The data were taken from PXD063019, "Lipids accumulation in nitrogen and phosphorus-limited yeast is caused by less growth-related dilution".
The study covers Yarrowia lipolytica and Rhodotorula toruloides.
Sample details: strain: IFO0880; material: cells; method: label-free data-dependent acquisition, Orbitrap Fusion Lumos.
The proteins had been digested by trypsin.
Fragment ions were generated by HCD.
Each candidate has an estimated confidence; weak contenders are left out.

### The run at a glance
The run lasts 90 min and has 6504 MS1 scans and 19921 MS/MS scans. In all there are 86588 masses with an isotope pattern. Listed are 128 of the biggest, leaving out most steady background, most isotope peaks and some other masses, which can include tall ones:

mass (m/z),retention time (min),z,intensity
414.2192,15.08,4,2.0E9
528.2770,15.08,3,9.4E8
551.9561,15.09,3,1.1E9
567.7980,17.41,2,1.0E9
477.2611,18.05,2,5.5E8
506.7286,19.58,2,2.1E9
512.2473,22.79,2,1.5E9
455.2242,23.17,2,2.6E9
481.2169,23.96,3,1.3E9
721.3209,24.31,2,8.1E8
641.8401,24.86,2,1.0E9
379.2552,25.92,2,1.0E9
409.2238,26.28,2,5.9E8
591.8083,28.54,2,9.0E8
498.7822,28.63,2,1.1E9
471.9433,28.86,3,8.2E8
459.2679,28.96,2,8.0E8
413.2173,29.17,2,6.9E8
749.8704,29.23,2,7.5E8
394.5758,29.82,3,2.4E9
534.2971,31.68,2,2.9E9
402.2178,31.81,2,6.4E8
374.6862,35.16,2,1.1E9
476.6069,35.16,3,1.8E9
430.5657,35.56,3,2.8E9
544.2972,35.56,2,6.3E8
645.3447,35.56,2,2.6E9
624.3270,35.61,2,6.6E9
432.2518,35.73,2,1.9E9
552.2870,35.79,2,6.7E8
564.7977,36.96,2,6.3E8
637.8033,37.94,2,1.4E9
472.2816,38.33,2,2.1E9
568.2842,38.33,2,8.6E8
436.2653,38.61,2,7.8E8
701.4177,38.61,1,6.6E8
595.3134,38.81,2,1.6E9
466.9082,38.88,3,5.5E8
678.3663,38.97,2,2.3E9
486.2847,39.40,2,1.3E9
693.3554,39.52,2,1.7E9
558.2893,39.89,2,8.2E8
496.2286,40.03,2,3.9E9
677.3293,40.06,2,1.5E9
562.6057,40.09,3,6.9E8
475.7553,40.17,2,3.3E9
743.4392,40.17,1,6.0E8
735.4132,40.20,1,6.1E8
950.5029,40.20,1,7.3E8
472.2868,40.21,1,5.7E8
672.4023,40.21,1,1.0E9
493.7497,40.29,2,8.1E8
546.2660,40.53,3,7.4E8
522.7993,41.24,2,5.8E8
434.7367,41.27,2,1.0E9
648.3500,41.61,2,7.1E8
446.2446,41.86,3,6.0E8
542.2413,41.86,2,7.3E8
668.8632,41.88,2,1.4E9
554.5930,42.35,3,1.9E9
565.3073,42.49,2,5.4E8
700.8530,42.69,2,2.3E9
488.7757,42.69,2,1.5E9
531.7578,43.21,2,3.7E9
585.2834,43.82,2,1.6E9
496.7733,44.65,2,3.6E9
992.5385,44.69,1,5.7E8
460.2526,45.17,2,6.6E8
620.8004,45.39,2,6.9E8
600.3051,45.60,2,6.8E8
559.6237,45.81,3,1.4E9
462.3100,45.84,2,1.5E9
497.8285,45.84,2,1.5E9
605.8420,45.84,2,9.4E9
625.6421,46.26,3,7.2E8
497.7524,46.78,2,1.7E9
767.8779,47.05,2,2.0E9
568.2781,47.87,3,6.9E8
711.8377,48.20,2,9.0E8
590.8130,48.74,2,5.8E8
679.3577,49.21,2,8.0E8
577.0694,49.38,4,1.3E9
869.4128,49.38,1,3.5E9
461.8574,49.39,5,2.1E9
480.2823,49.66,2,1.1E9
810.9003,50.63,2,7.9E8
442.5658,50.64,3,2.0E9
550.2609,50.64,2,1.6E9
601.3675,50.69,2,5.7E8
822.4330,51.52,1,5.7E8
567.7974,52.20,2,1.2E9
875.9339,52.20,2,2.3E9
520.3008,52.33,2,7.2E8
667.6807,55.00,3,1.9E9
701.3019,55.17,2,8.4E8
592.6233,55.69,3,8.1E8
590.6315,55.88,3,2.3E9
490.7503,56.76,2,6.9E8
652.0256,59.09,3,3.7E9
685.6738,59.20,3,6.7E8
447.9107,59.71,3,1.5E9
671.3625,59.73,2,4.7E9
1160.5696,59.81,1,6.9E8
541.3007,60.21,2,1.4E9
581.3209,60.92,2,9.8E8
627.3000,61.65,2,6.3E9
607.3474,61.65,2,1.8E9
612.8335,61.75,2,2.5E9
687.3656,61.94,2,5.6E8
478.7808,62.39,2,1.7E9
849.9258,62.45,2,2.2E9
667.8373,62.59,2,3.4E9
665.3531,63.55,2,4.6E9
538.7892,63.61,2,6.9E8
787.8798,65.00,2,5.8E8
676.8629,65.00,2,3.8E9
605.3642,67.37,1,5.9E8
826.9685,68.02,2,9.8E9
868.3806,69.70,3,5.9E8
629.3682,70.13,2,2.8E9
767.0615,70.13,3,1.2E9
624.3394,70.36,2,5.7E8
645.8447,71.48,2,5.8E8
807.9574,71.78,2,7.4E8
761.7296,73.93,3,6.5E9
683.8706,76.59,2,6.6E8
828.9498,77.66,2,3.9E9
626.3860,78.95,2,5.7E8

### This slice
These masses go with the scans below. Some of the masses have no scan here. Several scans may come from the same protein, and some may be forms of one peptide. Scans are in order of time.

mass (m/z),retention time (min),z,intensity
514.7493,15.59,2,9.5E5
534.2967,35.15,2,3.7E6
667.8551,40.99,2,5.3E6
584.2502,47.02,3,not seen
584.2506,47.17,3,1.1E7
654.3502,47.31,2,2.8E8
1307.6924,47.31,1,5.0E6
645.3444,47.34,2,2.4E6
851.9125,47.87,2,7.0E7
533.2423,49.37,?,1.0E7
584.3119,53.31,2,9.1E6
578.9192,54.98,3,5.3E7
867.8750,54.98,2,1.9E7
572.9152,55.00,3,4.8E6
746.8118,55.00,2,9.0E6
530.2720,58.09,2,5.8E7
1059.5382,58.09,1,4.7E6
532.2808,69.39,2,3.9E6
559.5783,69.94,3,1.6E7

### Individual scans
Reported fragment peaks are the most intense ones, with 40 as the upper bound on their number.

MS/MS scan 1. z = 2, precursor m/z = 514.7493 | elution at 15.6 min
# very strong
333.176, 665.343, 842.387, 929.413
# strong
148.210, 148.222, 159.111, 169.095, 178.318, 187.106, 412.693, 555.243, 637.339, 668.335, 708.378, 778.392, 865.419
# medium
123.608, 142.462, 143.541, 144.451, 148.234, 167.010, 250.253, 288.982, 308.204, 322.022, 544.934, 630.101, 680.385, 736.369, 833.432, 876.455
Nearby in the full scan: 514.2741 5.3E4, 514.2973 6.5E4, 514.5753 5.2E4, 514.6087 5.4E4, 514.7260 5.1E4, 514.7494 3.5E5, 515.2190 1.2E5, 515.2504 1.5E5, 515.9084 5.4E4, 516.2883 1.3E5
Sequence: VSSSLSSSM(+15.99)K - good, 90%
Fragment assignments: 159.111 a2, 169.095 b2-H2O, 187.106 b2, 412.693 y8-H2O(2+), 555.243 y5, 668.335 y6, 778.392 y8-CH4SO, 842.387 y8, 865.419 y9-CH4SO, 929.413 y9

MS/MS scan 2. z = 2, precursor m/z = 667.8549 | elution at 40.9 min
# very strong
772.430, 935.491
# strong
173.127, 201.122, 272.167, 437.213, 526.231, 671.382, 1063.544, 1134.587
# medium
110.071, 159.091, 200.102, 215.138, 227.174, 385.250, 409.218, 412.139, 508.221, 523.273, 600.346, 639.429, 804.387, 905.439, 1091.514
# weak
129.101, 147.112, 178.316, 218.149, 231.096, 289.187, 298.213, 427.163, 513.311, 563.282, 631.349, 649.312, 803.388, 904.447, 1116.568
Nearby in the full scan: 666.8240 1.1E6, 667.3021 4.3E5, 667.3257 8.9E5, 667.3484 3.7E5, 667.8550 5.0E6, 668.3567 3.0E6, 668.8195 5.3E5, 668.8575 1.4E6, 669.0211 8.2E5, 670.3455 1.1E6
Sequence: TVAQYTASQIPR - firm, 99%
Fragment assignments: 173.127 a2, 200.102 int(AQ), 201.122 b2, 272.167 y2, 513.311 y4, 523.273 y9-H2O(2+), 563.282 b5, 600.346 y5, 671.382 y6, 772.430 y7, 804.387 b8-H2O, 935.491 y8, 1063.544 b10, 1116.568 y10-H2O, 1134.587 y10

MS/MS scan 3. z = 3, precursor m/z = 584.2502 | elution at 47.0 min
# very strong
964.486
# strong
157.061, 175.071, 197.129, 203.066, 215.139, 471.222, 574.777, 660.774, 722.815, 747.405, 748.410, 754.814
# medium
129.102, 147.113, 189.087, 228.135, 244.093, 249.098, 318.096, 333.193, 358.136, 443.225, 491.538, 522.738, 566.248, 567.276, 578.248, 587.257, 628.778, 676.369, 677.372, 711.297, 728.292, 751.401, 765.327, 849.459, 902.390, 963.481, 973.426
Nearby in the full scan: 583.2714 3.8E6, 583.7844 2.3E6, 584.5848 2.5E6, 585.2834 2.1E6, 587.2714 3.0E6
Sequence: ELSTM(+15.99)EAAHEFC(+125.05)NK - firm, 99%
Fragment assignments: 129.102 y1-H2O, 147.113 y1, 215.139 a2, 522.738 y8(2+), 578.248 b5, 587.257 y9(2+), 628.778 y10-CH4SO(2+), 660.774 y10(2+), 711.297 y11(2+), 722.815 y12-CH4SO(2+), 754.814 y12(2+), 765.327 y5, 902.390 y6, 973.426 y7
Further peaks fit a co-eluting peptide: SDDTAETLWK (2+), giving 203.066 b2, 318.096 b3, 333.193 y2, 676.369 y5, 747.405 y6, 963.481 y8

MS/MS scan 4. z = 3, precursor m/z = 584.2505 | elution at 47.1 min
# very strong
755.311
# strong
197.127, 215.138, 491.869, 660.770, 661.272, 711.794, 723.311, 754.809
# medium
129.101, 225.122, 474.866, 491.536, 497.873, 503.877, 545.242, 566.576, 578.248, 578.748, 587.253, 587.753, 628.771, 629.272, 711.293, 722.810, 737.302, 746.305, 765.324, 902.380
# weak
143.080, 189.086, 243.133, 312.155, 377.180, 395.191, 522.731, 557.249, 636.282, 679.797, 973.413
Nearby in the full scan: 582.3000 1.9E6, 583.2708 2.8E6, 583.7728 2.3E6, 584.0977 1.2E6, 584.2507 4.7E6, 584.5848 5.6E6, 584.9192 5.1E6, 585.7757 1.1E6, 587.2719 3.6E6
The same precursor as scan 3 and at about the same time. The peaks in common include that scan's y5, y6, y7, y8(2+), y9(2+), y10(2+), y11(2+) and y12(2+).
Sequence: ELSTM(+15.99)EAAHEFC(+125.05)NK - firm, 99%
Fragment assignments: 129.101 y1-H2O, 215.138 a2, 225.122 b2-H2O, 243.133 b2, 312.155 b3-H2O, 522.731 y8(2+), 578.248 b5, 587.253 y9(2+), 628.771 y10-CH4SO(2+), 636.282 y4, 660.770 y10(2+), 711.293 y11(2+), 722.810 y12-CH4SO(2+), 754.809 y12(2+), 765.324 y5, 902.380 y6, 973.413 y7

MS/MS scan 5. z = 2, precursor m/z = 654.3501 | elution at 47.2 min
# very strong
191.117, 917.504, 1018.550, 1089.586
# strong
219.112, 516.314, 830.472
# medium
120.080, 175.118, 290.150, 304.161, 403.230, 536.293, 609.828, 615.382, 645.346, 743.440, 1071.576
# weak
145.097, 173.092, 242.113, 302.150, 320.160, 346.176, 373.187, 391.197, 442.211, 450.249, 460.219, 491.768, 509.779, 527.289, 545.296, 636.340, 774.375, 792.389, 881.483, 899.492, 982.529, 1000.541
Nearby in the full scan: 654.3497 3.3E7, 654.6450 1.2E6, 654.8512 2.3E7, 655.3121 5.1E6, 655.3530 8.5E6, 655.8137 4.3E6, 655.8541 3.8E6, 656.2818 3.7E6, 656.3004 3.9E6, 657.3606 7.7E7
Sequence: AFATSSQVLVER - firm, 99%
Fragment assignments: 120.080 imm(F), 145.097 int(AT-CO), 173.092 int(AT), 175.118 y1, 191.117 a2, 219.112 b2, 290.150 b3, 302.150 int(FAT-H2O), 304.161 y2, 320.160 int(FAT), 373.187 b4-H2O, 391.197 b4, 403.230 y3, 450.249 y8-H2O(2+), 460.219 b5-H2O, 509.779 y9(2+), 516.314 y4, 536.293 y10-H2O(2+), 545.296 y10(2+), 609.828 y11-H2O(2+), 615.382 y5, 645.346 precursor-H2O(2+), 743.440 y6, 774.375 b8-H2O, 792.389 b8, 830.472 y7, 899.492 y8-H2O, 917.504 y8, 1000.541 y9-H2O, 1018.550 y9, 1071.576 y10-H2O, 1089.586 y10

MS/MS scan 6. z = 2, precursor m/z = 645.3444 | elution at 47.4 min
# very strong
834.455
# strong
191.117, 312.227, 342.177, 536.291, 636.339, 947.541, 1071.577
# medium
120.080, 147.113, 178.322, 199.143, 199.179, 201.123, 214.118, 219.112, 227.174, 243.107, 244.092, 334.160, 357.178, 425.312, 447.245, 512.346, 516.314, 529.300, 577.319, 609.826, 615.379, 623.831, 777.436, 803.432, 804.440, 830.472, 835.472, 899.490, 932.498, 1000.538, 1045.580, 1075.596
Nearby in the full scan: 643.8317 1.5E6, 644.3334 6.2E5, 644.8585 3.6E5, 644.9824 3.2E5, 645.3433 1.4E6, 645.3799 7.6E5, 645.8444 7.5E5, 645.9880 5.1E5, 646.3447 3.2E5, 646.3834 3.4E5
Relative to scan 5, this peptide measures about 18.01 Da lighter. Recurring here: that scan's b2, y4, y5 and y7. Moved by the same mass, divided by the ion's charge: scan 5's y8 to 899.490, y9 to 1000.538, y10 to 1071.577, y10(2+) to 536.291.
Sequence: AFATS(-18.01)SQVLVER - fair, 65%; AFAT(-18.01)SSQVLVER - speculative, 25%
The fragments leave the site open.
Fragment assignments (top candidate): 120.080 imm(F), 191.117 a2, 219.112 b2, 312.227 int(VLV), 516.314 y4, 536.291 y10(2+), 609.826 y11(2+), 615.379 y5, 636.339 precursor-H2O(2+), 830.472 y7, 899.490 y8, 1000.538 y9, 1071.577 y10

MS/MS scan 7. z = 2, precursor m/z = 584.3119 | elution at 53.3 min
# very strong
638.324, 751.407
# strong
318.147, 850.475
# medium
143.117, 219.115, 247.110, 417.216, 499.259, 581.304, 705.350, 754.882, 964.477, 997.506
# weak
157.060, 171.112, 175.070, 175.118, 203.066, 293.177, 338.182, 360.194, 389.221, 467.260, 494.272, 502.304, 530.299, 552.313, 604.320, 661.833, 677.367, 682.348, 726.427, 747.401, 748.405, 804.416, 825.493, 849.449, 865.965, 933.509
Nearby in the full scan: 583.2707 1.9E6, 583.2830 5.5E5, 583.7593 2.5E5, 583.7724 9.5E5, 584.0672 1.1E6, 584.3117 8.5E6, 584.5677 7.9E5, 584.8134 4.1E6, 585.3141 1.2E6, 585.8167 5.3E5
Sequence: GIM(+15.99)VLGSGVYR - firm, 99%
Fragment assignments: 143.117 a2, 171.112 b2, 175.118 y1, 219.115 int(M(+15.99)V-CO), 247.110 int(M(+15.99)V), 318.147 b3, 338.182 y2, 360.194 int(IM(+15.99)V), 389.221 a4, 417.216 b4, 467.260 y9-CH4SO(2+), 494.272 y4, 499.259 y9(2+), 502.304 a5, 530.299 b5, 552.313 precursor-CH4SO(2+), 581.304 y5, 638.324 y6, 751.407 y7, 850.475 y8, 933.509 y9-CH4SO, 997.506 y9

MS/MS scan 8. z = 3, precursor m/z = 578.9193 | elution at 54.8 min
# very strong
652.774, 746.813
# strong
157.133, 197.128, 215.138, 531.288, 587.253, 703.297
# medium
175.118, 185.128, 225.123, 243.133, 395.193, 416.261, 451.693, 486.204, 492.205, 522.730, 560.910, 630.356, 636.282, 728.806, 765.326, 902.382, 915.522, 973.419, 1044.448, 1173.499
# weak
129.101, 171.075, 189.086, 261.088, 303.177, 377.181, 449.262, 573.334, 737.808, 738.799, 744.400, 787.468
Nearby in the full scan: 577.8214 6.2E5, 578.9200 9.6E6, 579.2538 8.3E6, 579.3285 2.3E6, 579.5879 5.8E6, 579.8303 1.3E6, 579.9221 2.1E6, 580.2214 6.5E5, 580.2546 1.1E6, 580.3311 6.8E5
Relative to scan 3, the neutral mass is about 15.99 Da lighter. Shared peaks include that scan's y5, y6, y7, y8(2+) and y9(2+). Shifted by that mass, divided by the ion's charge: that scan's y10(2+) to 652.774, y11(2+) to 703.297, y12(2+) to 746.813.
Sequence: ELSTMEAAHEFC(+125.05)NK - firm, 99%
Fragment assignments: 129.101 y1-H2O, 171.075 int(ST-H2O), 189.086 int(ST), 215.138 a2, 225.123 b2-H2O, 243.133 b2, 261.088 int(ME), 451.693 y6(2+), 522.730 y8(2+), 587.253 y9(2+), 636.282 y4, 652.774 y10(2+), 703.297 y11(2+), 737.808 b12(2+), 746.813 y12(2+), 765.326 y5, 902.382 y6, 973.419 y7, 1044.448 y8, 1173.499 y9

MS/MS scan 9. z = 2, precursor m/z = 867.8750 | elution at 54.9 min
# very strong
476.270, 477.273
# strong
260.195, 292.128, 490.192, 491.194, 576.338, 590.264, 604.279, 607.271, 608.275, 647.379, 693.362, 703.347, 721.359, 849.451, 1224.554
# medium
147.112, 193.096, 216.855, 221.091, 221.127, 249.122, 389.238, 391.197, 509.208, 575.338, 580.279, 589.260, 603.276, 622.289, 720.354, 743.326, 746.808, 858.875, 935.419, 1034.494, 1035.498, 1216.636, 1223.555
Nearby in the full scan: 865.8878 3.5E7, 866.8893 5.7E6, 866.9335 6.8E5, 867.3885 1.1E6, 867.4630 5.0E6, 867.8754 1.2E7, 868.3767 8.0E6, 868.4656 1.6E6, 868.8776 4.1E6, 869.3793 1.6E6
Sequence: ELSTMEAAHEFC(+125.05)NK - tentative, 60%
Fragment assignments: 147.112 y1, 746.808 y12(2+), 858.875 precursor-H2O(2+)

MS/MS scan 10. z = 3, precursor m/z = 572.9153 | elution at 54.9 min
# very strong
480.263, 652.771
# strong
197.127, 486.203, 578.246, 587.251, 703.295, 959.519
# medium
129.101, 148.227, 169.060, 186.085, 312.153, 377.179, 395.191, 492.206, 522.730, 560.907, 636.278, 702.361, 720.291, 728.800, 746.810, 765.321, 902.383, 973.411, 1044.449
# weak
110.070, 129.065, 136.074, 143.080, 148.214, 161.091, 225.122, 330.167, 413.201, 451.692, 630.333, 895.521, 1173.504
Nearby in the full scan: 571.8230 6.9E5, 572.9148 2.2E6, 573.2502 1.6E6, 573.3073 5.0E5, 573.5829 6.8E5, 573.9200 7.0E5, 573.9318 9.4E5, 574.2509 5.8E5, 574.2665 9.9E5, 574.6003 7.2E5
Relative to scan 8, this peptide measures about 18.01 Da lighter. Recurring here: that scan's y7, y8, y8(2+), y9, y9(2+), y10(2+), y11(2+) and y12(2+). Shifted by that mass, divided by the ion's charge: scan 8's b2 to 225.122, b12(2+) to 728.800.
Sequence: (-18.01)-ELSTMEAAHEFC(+125.05)NK - fair, 70%
Fragment assignments: 110.070 imm(H), 129.101 y1-H2O, 143.080 int(AA), 197.127 a2, 225.122 b2, 312.153 b3, 395.191 b4-H2O, 413.201 b4, 451.692 y6(2+), 522.730 y8(2+), 578.246 y9-H2O(2+), 587.251 y9(2+), 636.278 y4, 652.771 y10(2+), 703.295 y11(2+), 728.800 b12(2+), 746.810 y12(2+), 765.321 y5, 902.383 y6, 973.411 y7, 1044.449 y8, 1173.504 y9

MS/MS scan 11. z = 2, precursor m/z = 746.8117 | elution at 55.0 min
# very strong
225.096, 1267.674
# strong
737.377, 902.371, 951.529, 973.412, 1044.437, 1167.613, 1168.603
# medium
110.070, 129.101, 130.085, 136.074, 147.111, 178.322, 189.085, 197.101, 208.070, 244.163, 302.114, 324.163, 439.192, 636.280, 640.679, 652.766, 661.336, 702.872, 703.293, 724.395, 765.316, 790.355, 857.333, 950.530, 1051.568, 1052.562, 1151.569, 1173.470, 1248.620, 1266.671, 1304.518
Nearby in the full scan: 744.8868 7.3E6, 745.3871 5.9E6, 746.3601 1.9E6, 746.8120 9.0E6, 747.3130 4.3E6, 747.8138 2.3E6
Relative to scan 8, the neutral mass is about 242.13 Da lighter. The two peak together, so the shorter may have broken off the longer in the ion source. Recurring here: scan 8's y4, y5, y6, y7, y8, y10(2+) and y11(2+).
Sequence: STMEAAHEFC(+125.05)NK - firm, 99%
Fragment assignments: 110.070 imm(H), 129.101 y1-H2O, 130.085 y1-NH3, 147.111 y1, 189.085 b2, 302.114 b3-H2O, 636.280 y4, 652.766 y10(2+), 703.293 y11(2+), 765.316 y5, 857.333 b8, 902.371 y6, 973.412 y7, 1044.437 y8, 1173.470 y9, 1304.518 y10

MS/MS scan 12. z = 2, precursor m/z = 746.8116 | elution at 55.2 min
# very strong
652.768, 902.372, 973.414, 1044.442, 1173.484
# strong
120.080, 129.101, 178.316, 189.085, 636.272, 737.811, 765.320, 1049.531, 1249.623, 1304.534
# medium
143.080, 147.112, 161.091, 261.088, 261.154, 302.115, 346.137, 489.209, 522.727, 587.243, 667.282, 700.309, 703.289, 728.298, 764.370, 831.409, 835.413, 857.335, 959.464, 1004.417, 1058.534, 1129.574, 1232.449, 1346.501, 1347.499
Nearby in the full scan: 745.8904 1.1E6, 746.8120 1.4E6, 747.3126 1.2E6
The same precursor as scan 11 and at about the same time. Recurring here: that scan's y5, y6, y7, y8, y9, y10, y10(2+) and y11(2+).
Sequence: STMEAAHEFC(+125.05)NK - firm, 99%
Fragment assignments: 120.080 imm(F), 129.101 y1-H2O, 143.080 int(AA), 147.112 y1, 161.091 a2, 189.085 b2, 261.088 int(ME), 261.154 y2, 302.115 b3-H2O, 489.209 y3, 522.727 y8(2+), 587.243 y9(2+), 636.272 y4, 652.768 y10(2+), 703.289 y11(2+), 728.298 b7, 737.811 precursor-H2O(2+), 765.320 y5, 857.335 b8, 902.372 y6, 973.414 y7, 1004.417 b9, 1044.442 y8, 1173.484 y9, 1232.449 b10, 1304.534 y10, 1346.501 b11, 1347.499 b11 iso1

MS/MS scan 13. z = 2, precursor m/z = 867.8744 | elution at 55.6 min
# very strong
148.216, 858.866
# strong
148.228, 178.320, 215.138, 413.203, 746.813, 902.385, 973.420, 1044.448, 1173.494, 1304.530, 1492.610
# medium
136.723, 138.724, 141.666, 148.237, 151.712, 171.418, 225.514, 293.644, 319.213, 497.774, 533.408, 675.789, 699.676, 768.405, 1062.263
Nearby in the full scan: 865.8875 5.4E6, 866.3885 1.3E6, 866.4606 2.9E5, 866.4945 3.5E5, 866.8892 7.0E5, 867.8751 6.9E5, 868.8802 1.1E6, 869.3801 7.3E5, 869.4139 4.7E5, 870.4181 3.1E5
Same neutral mass as scan 8, in a different charge state. The peaks in common include that scan's y6, y7, y8, y9 and y12(2+).
Sequence: ELSTMEAAHEFC(+125.05)NK - good, 90%
Fragment assignments: 215.138 a2, 413.203 b4-H2O, 746.813 y12(2+), 858.866 precursor-H2O(2+), 902.385 y6, 973.420 y7, 1044.448 y8, 1173.494 y9, 1304.530 y10, 1492.610 y12

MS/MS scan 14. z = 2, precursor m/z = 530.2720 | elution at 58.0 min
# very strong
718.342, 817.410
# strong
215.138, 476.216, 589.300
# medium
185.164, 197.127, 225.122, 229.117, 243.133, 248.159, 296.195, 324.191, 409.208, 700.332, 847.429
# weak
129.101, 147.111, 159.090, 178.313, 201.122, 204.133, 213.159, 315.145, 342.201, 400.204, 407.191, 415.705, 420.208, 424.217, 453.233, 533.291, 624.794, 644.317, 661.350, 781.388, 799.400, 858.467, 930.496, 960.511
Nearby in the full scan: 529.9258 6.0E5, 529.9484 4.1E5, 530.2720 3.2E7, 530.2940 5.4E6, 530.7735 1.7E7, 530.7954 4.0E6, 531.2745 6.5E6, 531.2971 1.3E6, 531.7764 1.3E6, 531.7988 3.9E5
Sequence: ELVELC(+125.05)TK - firm, 99%
Fragment assignments: 129.101 y1-H2O, 147.111 y1, 185.164 int(LV-CO), 201.122 int(VE-CO), 213.159 int(LV), 215.138 a2, 225.122 b2-H2O, 229.117 int(VE), 243.133 b2, 248.159 y2, 324.191 b3-H2O, 342.201 b3, 400.204 y6-H2O(2+), 409.208 y6(2+), 453.233 b4-H2O, 476.216 y3, 589.300 y4, 700.332 y5-H2O, 718.342 y5, 799.400 y6-H2O, 817.410 y6, 930.496 y7

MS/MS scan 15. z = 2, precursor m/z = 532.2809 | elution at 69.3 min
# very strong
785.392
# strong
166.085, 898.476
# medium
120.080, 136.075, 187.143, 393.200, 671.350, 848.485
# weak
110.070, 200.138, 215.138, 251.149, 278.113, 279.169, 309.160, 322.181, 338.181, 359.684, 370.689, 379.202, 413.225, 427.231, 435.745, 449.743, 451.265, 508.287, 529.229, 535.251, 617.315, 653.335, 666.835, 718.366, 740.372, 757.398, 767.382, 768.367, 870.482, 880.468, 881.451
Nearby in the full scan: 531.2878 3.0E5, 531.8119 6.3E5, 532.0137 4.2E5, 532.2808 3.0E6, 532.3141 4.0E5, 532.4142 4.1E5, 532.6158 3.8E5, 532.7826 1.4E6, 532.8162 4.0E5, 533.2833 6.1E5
Sequence: LHSLGYNIF - firm, 99%
Fragment assignments: 110.070 imm(H), 120.080 imm(F), 136.075 imm(Y), 166.085 y1, 251.149 b2, 278.113 int(YN), 279.169 y2, 338.181 b3, 393.200 b7(2+), 449.743 b8(2+), 451.265 b4, 508.287 b5, 653.335 b6-H2O, 671.350 b6, 757.398 a7, 767.382 b7-H2O, 768.367 b7-NH3, 785.392 b7, 870.482 a8, 880.468 b8-H2O, 881.451 b8-NH3, 898.476 b8

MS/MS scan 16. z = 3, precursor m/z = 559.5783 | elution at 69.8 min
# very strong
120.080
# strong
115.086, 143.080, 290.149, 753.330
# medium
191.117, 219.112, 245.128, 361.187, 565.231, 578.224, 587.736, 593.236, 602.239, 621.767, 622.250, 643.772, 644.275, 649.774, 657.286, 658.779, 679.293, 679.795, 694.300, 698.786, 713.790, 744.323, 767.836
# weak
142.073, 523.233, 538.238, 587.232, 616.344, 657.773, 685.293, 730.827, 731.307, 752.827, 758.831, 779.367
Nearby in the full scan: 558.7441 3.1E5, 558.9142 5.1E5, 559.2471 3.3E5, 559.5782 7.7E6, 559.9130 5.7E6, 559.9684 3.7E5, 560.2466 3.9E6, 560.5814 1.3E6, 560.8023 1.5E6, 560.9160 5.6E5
Sequence: unknown

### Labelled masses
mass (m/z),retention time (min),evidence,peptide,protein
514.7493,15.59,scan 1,VSSSLSSSM(+15.99)K,Ammonium-dependent carbamoyl phosphate synthetase (A0A2T0A411)
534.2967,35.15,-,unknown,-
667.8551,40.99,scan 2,TVAQYTASQIPR,Ammonium-dependent carbamoyl phosphate synthetase (A0A2T0A411)
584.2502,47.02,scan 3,ELSTM(+15.99)EAAHEFC(+125.05)NK,Ammonium-dependent carbamoyl phosphate synthetase (A0A2T0A411)
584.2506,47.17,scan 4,ELSTM(+15.99)EAAHEFC(+125.05)NK,Ammonium-dependent carbamoyl phosphate synthetase (A0A2T0A411)
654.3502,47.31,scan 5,AFATSSQVLVER,Ammonium-dependent carbamoyl phosphate synthetase (A0A2T0A411)
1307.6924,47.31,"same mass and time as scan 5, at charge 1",AFATSSQVLVER,Ammonium-dependent carbamoyl phosphate synthetase (A0A2T0A411)
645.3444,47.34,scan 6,AFATS(-18.01)SQVLVER (site uncertain),Ammonium-dependent carbamoyl phosphate synthetase (A0A2T0A411)
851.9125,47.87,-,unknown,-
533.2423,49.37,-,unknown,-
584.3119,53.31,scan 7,GIM(+15.99)VLGSGVYR,Ammonium-dependent carbamoyl phosphate synthetase (A0A2T0A411)
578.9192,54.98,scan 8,ELSTMEAAHEFC(+125.05)NK,Ammonium-dependent carbamoyl phosphate synthetase (A0A2T0A411)
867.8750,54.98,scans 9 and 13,ELSTMEAAHEFC(+125.05)NK,Ammonium-dependent carbamoyl phosphate synthetase (A0A2T0A411)
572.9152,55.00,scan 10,(-18.01)-ELSTMEAAHEFC(+125.05)NK (uncertain),"Ammonium-dependent carbamoyl phosphate synthetase (A0A2T0A411), if the peptide is right"
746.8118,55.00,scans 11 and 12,STMEAAHEFC(+125.05)NK,Ammonium-dependent carbamoyl phosphate synthetase (A0A2T0A411)
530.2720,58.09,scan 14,ELVELC(+125.05)TK,Ammonium-dependent carbamoyl phosphate synthetase (A0A2T0A411)
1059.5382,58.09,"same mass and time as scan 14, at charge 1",ELVELC(+125.05)TK,Ammonium-dependent carbamoyl phosphate synthetase (A0A2T0A411)
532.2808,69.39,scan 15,LHSLGYNIF,Ammonium-dependent carbamoyl phosphate synthetase (A0A2T0A411)
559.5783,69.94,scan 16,unknown,-

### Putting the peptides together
- Scans 1, 2, 3, 4, 5, 6, 7, 8, 11, 12, 13, 14 and 15: 8 peptides of Ammonium-dependent carbamoyl phosphate synthetase (AAT19DRAFT_16681, A0A2T0A411). These scans cover residues 616-635, 795-804, 895-906, 980-990, 1113-1126 and 1382-1390 of its 2253 residues. Scans 9 and 10 may belong here too.